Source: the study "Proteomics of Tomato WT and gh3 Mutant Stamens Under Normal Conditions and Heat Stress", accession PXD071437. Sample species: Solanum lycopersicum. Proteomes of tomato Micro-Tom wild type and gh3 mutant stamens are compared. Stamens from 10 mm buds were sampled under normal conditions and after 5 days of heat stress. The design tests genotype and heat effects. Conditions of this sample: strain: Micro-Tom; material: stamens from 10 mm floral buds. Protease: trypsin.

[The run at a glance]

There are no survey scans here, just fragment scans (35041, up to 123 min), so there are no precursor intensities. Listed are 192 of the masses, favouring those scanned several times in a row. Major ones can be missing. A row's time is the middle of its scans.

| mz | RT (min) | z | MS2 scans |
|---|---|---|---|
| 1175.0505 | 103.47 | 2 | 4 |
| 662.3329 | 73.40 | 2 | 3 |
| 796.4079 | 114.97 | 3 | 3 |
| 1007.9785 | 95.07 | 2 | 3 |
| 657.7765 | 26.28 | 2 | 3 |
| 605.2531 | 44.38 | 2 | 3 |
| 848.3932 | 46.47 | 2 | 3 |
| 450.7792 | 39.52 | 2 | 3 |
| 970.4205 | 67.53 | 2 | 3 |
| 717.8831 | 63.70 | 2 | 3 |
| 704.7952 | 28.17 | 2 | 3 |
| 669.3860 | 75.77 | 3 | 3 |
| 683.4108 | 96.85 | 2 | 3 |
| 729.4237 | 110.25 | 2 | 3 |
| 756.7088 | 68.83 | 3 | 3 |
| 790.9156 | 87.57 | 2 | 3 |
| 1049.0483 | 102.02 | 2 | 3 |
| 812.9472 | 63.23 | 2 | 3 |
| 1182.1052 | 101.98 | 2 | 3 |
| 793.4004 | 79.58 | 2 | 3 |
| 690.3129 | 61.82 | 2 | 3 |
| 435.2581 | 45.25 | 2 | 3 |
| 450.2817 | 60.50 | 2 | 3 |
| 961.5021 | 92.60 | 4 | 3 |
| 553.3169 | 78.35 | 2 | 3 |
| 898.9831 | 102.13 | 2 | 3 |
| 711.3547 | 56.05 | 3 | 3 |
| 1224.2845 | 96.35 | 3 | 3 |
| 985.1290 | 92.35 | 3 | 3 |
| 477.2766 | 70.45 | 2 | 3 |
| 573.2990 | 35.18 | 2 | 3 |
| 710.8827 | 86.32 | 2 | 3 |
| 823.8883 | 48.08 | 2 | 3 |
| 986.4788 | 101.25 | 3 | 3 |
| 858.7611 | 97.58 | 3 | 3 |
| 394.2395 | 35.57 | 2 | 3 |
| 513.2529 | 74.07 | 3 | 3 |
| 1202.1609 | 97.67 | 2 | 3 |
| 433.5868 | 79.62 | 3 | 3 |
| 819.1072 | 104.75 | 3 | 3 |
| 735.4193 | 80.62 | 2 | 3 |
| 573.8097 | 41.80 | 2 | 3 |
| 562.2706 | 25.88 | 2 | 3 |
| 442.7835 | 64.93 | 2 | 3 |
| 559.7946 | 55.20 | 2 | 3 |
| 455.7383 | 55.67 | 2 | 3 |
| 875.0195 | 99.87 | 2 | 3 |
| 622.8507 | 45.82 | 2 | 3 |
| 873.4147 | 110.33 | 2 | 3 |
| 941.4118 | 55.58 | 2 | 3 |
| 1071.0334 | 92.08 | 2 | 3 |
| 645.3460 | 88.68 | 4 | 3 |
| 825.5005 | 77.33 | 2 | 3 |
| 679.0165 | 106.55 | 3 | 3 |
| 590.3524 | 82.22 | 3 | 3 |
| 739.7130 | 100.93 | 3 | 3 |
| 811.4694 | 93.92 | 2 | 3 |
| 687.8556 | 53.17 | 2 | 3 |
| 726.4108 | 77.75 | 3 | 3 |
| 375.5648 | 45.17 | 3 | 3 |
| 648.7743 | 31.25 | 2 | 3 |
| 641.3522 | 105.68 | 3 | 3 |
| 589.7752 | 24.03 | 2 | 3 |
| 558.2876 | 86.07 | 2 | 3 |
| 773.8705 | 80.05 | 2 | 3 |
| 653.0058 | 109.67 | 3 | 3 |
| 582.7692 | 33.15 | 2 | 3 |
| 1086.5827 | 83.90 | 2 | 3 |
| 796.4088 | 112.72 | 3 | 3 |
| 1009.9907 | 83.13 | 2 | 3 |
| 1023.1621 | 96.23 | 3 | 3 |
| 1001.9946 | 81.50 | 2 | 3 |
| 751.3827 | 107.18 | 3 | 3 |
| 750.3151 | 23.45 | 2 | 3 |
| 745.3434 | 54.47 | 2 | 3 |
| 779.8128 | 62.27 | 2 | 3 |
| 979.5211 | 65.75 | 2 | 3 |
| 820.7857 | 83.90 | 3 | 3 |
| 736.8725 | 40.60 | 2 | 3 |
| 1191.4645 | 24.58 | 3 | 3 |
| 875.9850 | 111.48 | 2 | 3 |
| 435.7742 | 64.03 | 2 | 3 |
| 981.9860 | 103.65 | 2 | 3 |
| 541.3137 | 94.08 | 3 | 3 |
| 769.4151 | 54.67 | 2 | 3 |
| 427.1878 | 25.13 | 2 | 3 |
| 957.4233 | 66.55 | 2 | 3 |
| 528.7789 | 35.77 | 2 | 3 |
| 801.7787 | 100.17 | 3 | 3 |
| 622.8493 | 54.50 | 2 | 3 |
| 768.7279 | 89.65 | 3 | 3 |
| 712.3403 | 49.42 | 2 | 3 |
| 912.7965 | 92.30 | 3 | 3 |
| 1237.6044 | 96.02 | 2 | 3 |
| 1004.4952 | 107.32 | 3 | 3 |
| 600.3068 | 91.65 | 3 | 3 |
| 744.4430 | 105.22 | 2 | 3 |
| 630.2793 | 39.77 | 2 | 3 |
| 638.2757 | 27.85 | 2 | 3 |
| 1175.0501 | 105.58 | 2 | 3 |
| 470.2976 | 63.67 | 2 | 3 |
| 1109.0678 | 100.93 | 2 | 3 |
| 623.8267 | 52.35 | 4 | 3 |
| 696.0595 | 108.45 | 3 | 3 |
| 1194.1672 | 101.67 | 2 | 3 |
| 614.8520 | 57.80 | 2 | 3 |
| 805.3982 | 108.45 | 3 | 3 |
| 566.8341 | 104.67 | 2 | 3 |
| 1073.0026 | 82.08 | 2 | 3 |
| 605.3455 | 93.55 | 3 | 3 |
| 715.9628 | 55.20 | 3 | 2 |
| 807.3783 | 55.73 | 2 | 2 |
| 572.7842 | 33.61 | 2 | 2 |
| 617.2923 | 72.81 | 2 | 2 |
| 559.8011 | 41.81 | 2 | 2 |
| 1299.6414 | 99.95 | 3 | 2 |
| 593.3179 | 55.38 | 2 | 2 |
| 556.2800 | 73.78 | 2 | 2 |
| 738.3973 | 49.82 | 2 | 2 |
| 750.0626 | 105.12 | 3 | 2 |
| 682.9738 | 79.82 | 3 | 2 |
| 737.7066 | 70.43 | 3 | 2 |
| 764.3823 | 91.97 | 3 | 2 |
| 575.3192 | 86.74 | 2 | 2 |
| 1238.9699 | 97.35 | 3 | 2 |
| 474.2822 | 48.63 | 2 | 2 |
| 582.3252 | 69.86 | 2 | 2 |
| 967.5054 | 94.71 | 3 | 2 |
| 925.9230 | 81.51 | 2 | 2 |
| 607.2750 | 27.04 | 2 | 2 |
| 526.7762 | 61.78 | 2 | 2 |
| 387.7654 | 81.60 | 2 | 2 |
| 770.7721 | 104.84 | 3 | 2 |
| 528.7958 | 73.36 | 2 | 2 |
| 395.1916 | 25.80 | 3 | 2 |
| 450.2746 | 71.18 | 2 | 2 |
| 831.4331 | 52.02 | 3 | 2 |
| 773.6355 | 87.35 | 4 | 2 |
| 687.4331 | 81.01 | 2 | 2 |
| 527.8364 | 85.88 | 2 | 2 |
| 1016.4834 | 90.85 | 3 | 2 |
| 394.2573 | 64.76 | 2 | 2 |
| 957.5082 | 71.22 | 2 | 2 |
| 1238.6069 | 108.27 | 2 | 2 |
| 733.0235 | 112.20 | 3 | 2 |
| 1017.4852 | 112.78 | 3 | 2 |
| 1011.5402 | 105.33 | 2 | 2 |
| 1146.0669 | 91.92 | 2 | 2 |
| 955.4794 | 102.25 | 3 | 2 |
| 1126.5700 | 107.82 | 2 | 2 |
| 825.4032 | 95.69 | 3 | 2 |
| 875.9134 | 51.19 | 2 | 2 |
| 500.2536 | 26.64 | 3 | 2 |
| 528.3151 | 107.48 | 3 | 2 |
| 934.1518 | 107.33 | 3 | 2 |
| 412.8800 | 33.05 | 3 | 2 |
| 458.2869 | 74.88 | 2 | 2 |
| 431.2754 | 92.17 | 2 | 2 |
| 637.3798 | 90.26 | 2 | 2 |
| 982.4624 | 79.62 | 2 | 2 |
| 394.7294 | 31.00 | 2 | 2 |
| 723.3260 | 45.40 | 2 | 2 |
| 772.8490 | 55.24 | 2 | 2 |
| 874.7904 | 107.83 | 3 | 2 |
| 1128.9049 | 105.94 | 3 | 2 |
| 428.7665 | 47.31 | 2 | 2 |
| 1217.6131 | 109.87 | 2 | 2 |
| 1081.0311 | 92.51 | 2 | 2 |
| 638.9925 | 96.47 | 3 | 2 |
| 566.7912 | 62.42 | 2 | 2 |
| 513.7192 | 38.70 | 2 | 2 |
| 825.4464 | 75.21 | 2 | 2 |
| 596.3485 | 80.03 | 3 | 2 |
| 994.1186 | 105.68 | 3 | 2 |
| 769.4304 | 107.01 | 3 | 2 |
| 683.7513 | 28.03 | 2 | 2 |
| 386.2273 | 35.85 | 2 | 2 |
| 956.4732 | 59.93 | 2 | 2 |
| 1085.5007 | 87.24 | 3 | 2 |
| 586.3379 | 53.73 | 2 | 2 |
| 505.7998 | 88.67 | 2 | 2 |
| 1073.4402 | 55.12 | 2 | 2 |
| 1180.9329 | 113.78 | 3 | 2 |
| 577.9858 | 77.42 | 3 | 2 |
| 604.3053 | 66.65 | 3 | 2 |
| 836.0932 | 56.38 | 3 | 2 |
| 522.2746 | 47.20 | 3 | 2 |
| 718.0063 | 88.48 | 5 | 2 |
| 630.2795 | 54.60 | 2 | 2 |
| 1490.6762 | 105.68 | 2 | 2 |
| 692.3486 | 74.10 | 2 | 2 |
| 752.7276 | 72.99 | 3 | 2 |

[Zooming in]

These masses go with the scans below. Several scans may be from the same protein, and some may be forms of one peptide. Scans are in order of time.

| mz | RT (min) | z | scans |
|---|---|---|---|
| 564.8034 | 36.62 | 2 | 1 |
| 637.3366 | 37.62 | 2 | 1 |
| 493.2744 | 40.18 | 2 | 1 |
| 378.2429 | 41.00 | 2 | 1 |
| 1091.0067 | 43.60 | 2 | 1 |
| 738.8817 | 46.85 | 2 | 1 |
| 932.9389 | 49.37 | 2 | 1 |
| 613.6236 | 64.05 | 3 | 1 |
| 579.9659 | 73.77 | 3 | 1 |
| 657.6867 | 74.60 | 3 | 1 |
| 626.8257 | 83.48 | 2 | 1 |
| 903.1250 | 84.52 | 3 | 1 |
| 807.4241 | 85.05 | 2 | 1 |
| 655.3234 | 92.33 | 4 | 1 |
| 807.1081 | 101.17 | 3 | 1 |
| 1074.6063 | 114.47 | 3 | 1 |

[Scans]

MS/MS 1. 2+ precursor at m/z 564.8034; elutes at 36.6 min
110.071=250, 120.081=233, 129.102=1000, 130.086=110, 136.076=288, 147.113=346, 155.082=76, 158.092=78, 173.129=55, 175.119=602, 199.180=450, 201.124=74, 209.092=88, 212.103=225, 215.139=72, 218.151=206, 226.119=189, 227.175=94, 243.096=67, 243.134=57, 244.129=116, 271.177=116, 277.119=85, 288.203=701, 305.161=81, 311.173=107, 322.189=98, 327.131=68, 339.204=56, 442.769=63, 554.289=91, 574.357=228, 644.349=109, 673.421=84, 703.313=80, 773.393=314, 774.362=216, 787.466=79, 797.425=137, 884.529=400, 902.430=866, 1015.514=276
Ion assignments:
175.119  y1
288.203  y2
644.349  y5
773.393  y6
902.430  y7
1015.514  y8
227.175  b2
158.092  y1-NH3
271.177  y2-NH3
199.180  a2
215.139  internal LE-CO
243.134  internal LE
Possible identities:
1) ILEENQNLR | 99%
From: Endoplasmic reticulum transmembrane protein (LOC101250189, A0A3Q7J1S0)
Probable co-eluting peptide: KDPNVSGVLAK (2+), giving y1 147.113, y2 218.151, b2 244.129, b5 554.289, y6 574.357, y7 673.421, y8 787.466

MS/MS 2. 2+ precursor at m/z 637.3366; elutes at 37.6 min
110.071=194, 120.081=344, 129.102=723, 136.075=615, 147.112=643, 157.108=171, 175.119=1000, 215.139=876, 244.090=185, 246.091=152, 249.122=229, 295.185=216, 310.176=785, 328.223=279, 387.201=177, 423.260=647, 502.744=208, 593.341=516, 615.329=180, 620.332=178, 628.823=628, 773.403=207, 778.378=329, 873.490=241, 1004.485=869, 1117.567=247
Ion assignments:
175.119  y1
615.329  y5
778.378  y6
1004.485  y8
502.744  y8++
1117.567  y9
773.403  b6
387.201  b6++
157.108  y1-H2O
628.823  prec-NH3++
136.075  Imm-Y
Possible identities:
1) RLPEYNPTQR | 99%
From: Proteasome assembly chaperone 2 (LOC101258795, A0A3Q7ESX2)

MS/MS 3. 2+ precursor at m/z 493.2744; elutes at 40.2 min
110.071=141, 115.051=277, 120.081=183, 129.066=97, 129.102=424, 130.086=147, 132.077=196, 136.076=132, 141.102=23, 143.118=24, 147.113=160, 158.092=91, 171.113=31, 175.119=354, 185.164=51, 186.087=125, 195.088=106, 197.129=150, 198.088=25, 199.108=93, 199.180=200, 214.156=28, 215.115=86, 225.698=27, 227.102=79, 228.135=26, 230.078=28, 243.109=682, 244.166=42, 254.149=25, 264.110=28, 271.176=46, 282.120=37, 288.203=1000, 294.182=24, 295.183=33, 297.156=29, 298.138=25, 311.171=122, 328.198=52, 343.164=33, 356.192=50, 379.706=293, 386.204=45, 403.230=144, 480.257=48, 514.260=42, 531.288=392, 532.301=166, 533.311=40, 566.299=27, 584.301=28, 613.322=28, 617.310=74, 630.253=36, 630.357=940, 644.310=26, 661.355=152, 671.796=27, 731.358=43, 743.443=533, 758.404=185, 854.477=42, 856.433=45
Ion assignments:
175.119  y1
288.203  y2
403.230  y3
531.288  y4
630.357  y5
743.443  y6
115.051  b2
243.109  b3
356.192  b4
158.092  y1-NH3
271.176  y2-NH3
386.204  y3-NH3
514.260  y4-NH3
854.477  y7-NH3
215.115  a3
328.198  a4
186.087  internal GQ
228.135  internal VQ
343.164  internal VQD
Possible identities:
1) GGQIVQDIR | 99%
From: K Homology domain-containing protein (A0A3Q7F1Y7)

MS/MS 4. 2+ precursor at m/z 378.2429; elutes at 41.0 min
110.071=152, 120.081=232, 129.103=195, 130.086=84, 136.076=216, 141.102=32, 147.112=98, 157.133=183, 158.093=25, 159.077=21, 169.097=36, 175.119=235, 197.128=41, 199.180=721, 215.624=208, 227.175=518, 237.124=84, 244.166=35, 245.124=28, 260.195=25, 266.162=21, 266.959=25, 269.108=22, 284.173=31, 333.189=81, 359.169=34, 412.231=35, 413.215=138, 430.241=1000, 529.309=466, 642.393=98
Ion assignments:
175.119  y1
333.189  y3
430.241  y4
215.624  y4++
529.309  y5
642.393  y6
227.175  b2
158.093  y1-NH3
245.124  y2-NH3
412.231  y4-H2O
413.215  y4-NH3
199.180  a2
141.102  internal PA-CO
159.077  internal AS
169.097  internal PA
197.128  internal VP
Possible identities:
1) LLVPASR | 99%
From: K Homology domain-containing protein (A0A3Q7F1Y7)

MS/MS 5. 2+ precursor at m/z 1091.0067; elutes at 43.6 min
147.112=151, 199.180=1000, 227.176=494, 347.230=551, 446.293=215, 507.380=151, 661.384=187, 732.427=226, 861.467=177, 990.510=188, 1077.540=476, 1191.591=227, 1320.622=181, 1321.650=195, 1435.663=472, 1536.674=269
Ion assignments:
147.112  y1
347.230  y3
446.293  y4
661.384  y6
732.427  y7
861.467  y8
990.510  y9
1077.540  y10
1191.591  y11
1320.622  y12
1435.663  y13
1536.674  y14
227.176  b2
199.180  a2
Possible identities:
1) IISDDTTDENSEEASQVTVK | 99%
From: K Homology domain-containing protein (A0A3Q7F1Y7)

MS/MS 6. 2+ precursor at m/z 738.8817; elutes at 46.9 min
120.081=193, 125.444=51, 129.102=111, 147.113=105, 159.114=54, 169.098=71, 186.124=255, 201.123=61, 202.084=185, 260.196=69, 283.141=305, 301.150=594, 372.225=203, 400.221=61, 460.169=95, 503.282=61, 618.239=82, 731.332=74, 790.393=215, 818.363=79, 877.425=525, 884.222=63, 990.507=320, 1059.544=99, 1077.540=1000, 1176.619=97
Ion assignments:
147.113  y1
260.196  y2
503.282  y4
790.393  y7
877.425  y8
990.507  y9
1077.540  y10
1176.619  y11
301.150  b3
400.221  b4
129.102  y1-H2O
169.098  b2-H2O
283.141  b3-H2O
159.114  a2
372.225  a4
201.123  internal SL
202.084  internal SN
460.169  internal SEQD
Possible identities:
1) VSNVSLSASEQDIK | 99%
From: RRM domain-containing protein (A0A3Q7FQ90)

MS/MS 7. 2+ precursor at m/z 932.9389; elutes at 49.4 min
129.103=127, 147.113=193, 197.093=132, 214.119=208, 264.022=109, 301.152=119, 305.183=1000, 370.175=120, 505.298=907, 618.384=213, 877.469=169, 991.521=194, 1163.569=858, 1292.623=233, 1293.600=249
Ion assignments:
147.113  y1
305.183  y3
505.298  y5
618.384  y6
877.469  y8
991.521  y9
1163.569  y11
1292.623  y12
214.119  b2
301.152  b3
129.103  y1-H2O
197.093  b2-NH3
370.175  b4-H2O
Possible identities:
1) VNSSNAEGDNC[+57.0215]VISISAK | 99%
From: K Homology domain-containing protein (A0A3Q7F1Y7)

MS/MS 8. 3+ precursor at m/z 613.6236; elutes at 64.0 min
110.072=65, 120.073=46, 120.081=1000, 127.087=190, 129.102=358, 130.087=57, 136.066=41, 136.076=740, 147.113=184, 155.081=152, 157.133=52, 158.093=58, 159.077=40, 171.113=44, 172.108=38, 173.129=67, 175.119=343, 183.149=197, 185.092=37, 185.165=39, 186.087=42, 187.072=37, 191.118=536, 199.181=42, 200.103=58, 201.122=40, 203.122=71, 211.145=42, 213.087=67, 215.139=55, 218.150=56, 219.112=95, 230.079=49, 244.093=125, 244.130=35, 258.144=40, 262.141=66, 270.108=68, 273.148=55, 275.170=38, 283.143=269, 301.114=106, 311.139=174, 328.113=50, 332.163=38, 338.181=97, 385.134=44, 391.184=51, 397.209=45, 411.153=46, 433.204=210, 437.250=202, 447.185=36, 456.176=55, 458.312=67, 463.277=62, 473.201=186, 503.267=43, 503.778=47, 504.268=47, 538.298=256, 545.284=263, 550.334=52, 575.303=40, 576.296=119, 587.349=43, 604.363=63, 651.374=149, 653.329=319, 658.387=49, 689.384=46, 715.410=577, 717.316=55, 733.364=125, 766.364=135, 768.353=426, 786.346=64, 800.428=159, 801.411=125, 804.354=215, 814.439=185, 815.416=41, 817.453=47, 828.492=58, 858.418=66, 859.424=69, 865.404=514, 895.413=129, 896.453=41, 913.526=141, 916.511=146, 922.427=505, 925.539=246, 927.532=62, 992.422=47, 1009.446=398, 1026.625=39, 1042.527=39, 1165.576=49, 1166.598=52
Ion assignments:
175.119  y1
338.181  y2
437.250  y3
538.298  y4
653.329  y5
768.353  y6
865.404  y7
433.204  y7++
922.427  y8
230.079  b2
473.201  b4
717.316  b6
804.354  b7
158.093  y1-NH3
456.176  b4-NH3
786.346  b7-H2O
258.144  internal SIG
270.108  internal GPD
328.113  internal PDD
332.163  internal PFS
385.134  internal GPDD
447.185  internal DPFS
120.081  Imm-F
136.076  Imm-Y
Possible identities:
1) NDKDPFSIGPDDTVYR | 99%
From: K Homology domain-containing protein (A0A3Q7F1Y7)

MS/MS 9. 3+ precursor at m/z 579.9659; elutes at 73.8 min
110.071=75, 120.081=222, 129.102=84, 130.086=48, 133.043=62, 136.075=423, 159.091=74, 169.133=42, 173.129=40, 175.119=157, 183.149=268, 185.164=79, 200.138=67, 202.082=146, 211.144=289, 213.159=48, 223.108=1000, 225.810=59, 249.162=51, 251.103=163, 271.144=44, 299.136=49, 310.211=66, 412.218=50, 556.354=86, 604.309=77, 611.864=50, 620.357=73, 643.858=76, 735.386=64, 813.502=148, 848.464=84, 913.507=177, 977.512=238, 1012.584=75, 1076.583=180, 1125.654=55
Ion assignments:
175.119  y1
620.357  y5
735.386  y6
848.464  y7
977.512  y8
1076.583  y9
643.858  y11++
251.103  b2
200.138  y3-NH3++
556.354  y5-CH4SO
913.507  y8-CH4SO
1012.584  y9-CH4SO
611.864  y11-CH4SO++
223.108  a2
183.149  internal PL-CO
185.164  internal LV-CO
202.082  internal SN
211.144  internal PL
213.159  internal LV
299.136  internal SNP
310.211  internal PLV
412.218  internal SNPL
136.075  Imm-Y
Possible identities:
1) SYSNPLVELDGM[+15.9949]LKR | 99%
From: 2-oxoglutarate-dependent dioxygenase DAO (23DOX, A0A6F8PJG0)

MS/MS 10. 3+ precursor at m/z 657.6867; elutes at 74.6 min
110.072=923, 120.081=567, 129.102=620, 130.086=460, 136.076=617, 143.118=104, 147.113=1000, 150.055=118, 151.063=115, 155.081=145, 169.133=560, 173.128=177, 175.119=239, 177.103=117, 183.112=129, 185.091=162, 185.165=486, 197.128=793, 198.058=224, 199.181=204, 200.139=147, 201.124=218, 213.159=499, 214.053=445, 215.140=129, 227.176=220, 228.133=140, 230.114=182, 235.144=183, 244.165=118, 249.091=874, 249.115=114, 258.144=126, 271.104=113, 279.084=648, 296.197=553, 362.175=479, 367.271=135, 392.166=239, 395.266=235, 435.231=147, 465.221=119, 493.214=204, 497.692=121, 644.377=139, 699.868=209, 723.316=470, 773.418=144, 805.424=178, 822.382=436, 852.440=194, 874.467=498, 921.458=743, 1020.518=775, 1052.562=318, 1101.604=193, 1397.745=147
Ion assignments: -
Possible identities: no confident match

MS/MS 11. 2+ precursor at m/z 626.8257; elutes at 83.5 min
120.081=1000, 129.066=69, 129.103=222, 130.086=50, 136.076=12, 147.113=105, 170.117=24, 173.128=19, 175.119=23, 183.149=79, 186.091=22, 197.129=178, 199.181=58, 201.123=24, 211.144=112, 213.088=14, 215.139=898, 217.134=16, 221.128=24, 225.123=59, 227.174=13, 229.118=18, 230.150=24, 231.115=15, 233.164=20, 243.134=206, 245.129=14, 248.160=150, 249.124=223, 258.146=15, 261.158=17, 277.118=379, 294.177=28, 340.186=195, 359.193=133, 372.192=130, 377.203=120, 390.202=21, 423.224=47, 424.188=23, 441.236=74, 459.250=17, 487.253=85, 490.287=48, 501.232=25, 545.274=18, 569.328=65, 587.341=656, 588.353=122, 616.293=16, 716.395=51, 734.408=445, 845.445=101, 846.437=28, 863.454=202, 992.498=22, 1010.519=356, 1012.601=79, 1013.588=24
Ion assignments:
147.113  y1
248.160  y2
377.203  y3
490.287  y4
587.341  y5
294.177  y5++
734.408  y6
863.454  y7
1010.519  y8
243.134  b2
390.202  b3
129.103  y1-H2O
130.086  y1-NH3
230.150  y2-H2O
359.193  y3-H2O
569.328  y5-H2O
716.395  y6-H2O
845.445  y7-H2O
423.224  y7-H2O++
225.123  b2-H2O
372.192  b3-H2O
501.232  b4-H2O
215.139  a2
183.149  internal PL-CO
211.144  internal PL
217.134  internal FP-CO
233.164  internal IF-CO
245.129  internal FP
249.124  internal FE-CO
261.158  internal IF
277.118  internal FE
340.186  internal PLE
424.188  internal FEF
441.236  internal PLET
487.253  internal EFPL
120.081  Imm-F
Possible identities:
1) EIFEFPLETK | 99%
From: 2-oxoglutarate-dependent dioxygenase DAO (23DOX, A0A6F8PJG0)

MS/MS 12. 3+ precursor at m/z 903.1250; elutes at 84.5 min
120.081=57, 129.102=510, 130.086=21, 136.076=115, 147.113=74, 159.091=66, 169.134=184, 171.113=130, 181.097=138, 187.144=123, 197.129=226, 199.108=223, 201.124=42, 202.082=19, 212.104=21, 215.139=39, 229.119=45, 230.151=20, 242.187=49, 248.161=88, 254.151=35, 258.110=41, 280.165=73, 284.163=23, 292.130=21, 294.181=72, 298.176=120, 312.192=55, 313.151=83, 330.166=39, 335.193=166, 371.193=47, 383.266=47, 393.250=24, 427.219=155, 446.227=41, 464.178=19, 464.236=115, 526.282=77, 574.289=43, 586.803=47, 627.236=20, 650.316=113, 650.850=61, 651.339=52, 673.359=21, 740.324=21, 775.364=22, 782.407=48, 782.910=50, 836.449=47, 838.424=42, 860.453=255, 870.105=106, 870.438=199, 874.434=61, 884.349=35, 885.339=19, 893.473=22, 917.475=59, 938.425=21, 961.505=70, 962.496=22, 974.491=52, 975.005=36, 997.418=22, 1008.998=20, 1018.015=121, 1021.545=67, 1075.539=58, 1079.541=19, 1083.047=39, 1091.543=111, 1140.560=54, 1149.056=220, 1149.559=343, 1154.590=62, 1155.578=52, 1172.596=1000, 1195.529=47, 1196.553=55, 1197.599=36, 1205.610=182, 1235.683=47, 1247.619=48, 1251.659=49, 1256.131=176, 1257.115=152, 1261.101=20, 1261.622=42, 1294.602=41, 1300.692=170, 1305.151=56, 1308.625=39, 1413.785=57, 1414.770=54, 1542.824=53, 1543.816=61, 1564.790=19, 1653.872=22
Ion assignments:
147.113  y1
248.161  y2
335.193  y3
464.236  y4
650.316  y5
860.453  y7
961.505  y8
1075.539  y9
1172.596  y10
586.803  y10++
1300.692  y11
650.850  y11++
1413.785  y12
1542.824  y13
917.475  y15++
974.491  y16++
1018.015  y17++
1091.543  y18++
1149.056  y19++
1205.610  y20++
1256.131  y21++
870.105  y22+++
197.129  b2
298.176  b3
526.282  b5
673.359  b6
874.434  b8
1294.602  b11
129.102  y1-H2O
130.086  y1-NH3
230.151  y2-H2O
446.227  y4-H2O
1154.590  y10-H2O
1155.578  y10-NH3
1653.872  y14-NH3
1008.998  y17-H2O++
1083.047  y18-NH3++
1140.560  y19-NH3++
1247.619  y21-NH3++
280.165  b3-H2O
393.250  b4-H2O
169.134  a2
171.113  internal PT-CO
181.097  internal PT-H2O
187.144  internal TI-CO
199.108  internal PT
201.124  internal ID-CO
202.082  internal SN
212.104  internal PN
215.139  internal TI
229.119  internal ID
242.187  internal LK
258.110  internal QE
292.130  internal YQ
294.181  internal PTI-H2O
312.192  internal PTI
313.151  internal PNT
330.166  internal TID
371.193  internal QEL
427.219  internal PTID
464.178  internal DFSN
574.289  internal PTIDF
120.081  Imm-F
136.076  Imm-Y
159.091  Imm-W
870.438  y22+++ 13C
1149.559  y19++ 13C
1543.816  y13 13C
Possible identities:
1) VPTIDFSNYQELKPNTPLWESTK | 99%
From: 2-oxoglutarate-dependent dioxygenase DAO (23DOX, A0A6F8PJG0)

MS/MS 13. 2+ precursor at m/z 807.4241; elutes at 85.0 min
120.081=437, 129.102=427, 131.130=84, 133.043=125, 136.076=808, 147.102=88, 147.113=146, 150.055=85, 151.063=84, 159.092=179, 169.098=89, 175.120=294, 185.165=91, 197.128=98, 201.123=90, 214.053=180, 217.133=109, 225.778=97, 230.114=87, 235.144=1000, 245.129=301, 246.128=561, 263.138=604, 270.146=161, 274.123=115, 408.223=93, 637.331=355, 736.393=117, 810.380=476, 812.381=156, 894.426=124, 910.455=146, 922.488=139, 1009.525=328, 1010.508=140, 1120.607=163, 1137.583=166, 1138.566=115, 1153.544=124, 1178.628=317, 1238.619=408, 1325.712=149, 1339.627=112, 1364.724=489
Ion assignments:
147.113  y1
408.223  y3
637.331  y6
736.393  y7
922.488  y8
1009.525  y9
1137.583  y11
1238.619  y12
263.138  b2
129.102  y1-H2O
245.129  b2-H2O
235.144  a2
201.123  internal VT
230.114  internal TGA
120.081  Imm-F
136.076  Imm-Y
159.092  Imm-W
Possible identities:
1) YVLTGASWVTGAFNK | 90%
From: RRM domain-containing protein (A0A3Q7FQ90)

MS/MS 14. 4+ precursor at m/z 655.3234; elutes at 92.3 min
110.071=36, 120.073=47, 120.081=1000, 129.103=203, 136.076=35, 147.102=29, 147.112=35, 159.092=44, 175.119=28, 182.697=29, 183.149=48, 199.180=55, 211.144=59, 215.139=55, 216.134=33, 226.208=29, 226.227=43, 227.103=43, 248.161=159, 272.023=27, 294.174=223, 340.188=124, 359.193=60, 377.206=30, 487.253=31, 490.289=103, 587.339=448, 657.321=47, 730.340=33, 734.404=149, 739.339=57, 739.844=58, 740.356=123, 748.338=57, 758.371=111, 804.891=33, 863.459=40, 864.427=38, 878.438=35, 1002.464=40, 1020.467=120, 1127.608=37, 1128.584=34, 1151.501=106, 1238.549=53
Compared with scan 11, this peptide measures about 1365.63 Da heavier. Shared peaks include scan 11's y1, y2, y3, y4, y5, y5++, y6 and y7.
Ion assignments:
147.112  y1
248.161  y2
377.206  y3
490.289  y4
587.339  y5
294.174  y5++
734.404  y6
863.459  y7
657.321  b5
758.371  b6
1020.467  b8
1151.501  b9
1238.549  b10
748.338  b12++
804.891  b13++
129.103  y1-H2O
359.193  y3-H2O
740.356  b6-H2O
1002.464  b8-H2O
739.339  b12-H2O++
215.139  a2
183.149  internal PL-CO
211.144  internal PL
216.134  internal SK
340.188  internal PLE
487.253  internal EFPL
120.081  Imm-F
739.844  b12-H2O++ 13C
Possible identities:
1) EIREETFDMSKEIFEFPLETK | 99%
From: 2-oxoglutarate-dependent dioxygenase DAO (23DOX, A0A6F8PJG0)

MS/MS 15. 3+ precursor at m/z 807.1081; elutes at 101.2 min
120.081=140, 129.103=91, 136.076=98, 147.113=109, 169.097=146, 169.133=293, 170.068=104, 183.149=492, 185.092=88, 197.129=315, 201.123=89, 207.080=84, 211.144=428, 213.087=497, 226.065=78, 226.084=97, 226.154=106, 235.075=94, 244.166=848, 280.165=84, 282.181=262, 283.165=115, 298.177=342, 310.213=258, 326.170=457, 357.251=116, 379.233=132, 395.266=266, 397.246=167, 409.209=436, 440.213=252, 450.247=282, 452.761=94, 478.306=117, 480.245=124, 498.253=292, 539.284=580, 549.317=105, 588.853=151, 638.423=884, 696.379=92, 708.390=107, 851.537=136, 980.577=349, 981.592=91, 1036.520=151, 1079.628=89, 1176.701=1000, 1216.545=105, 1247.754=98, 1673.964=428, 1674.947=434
Ion assignments: -
Possible identities: none found

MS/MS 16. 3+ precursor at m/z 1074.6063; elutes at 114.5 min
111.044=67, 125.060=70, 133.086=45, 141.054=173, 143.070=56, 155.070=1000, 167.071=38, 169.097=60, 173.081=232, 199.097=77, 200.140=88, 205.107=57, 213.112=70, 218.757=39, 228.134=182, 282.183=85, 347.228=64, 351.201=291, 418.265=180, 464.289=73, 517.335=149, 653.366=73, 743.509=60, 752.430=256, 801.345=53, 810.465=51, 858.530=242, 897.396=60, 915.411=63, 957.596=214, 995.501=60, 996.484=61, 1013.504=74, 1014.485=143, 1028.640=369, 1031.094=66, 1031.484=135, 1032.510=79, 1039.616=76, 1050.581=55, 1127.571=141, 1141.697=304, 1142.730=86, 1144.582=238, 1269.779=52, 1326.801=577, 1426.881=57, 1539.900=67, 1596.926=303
Ion assignments:
347.228  y3
418.265  y4
517.335  y5
743.509  y7
858.530  y8
957.596  y9
1028.640  y10
1269.779  y12
1326.801  y13
1539.900  y15
1596.926  y16
1039.616  y21++
228.134  b2
1144.582  b11
1031.094  y21-NH3++
801.345  b8-H2O
915.411  b9-NH3
1014.485  b10-NH3
1127.571  b11-NH3
200.140  a2
169.097  internal PA
282.183  internal LPA
Possible identities:
1) NLSSDNSTLVLPALSIGNVGQLAVDLLVASLK | 90%
From: Proteasome assembly chaperone 2 (LOC101258795, A0A3Q7ESX2)

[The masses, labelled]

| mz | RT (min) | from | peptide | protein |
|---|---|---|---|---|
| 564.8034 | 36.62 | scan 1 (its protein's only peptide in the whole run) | ILEENQNLR | Endoplasmic reticulum transmembrane protein (A0A3Q7J1S0) (rests on one peptide) |
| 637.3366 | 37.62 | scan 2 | RLPEYNPTQR | Proteasome assembly chaperone 2 (A0A3Q7ESX2) |
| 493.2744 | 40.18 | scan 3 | GGQIVQDIR | K Homology domain-containing protein (A0A3Q7F1Y7) |
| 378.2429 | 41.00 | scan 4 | LLVPASR | K Homology domain-containing protein (A0A3Q7F1Y7) |
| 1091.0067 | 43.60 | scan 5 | IISDDTTDENSEEASQVTVK | K Homology domain-containing protein (A0A3Q7F1Y7) |
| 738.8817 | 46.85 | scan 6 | VSNVSLSASEQDIK | RRM domain-containing protein (A0A3Q7FQ90) |
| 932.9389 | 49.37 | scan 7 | VNSSNAEGDNC[+57.0215]VISISAK | K Homology domain-containing protein (A0A3Q7F1Y7) |
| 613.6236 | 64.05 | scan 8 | NDKDPFSIGPDDTVYR | K Homology domain-containing protein (A0A3Q7F1Y7) |
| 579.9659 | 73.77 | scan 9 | SYSNPLVELDGM[+15.9949]LKR | 23DOX |
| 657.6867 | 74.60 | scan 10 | not assigned | - |
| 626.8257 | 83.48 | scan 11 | EIFEFPLETK | 23DOX |
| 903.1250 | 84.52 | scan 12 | VPTIDFSNYQELKPNTPLWESTK | 23DOX |
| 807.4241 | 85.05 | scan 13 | YVLTGASWVTGAFNK | RRM domain-containing protein (A0A3Q7FQ90) |
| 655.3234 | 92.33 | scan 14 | EIREETFDMSKEIFEFPLETK | 23DOX |
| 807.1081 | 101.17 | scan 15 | not assigned | - |
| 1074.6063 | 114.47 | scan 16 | NLSSDNSTLVLPALSIGNVGQLAVDLLVASLK | Proteasome assembly chaperone 2 (A0A3Q7ESX2) |

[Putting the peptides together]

- Scans 2 and 16: 2 peptides of Proteasome assembly chaperone 2 (LOC101258795, A0A3Q7ESX2). These scans cover residues 10-41 and 161-170 of its 280 residues.
- Scans 3, 4, 5, 7 and 8: 5 peptides of K Homology domain-containing protein (A0A3Q7F1Y7). These scans cover residues 31-46, 123-142, 157-165, 317-334 and 372-378 of its 555 residues.
- Scans 6 and 13: 2 peptides of RRM domain-containing protein (A0A3Q7FQ90). These scans cover residues 8-21 and 215-229 of its 287 residues.
- Scans 9, 11, 12 and 14: 4 peptides of 2-oxoglutarate-dependent dioxygenase DAO (23DOX, A0A6F8PJG0). These scans cover residues 9-31, 54-74 and 131-145 of its 321 residues.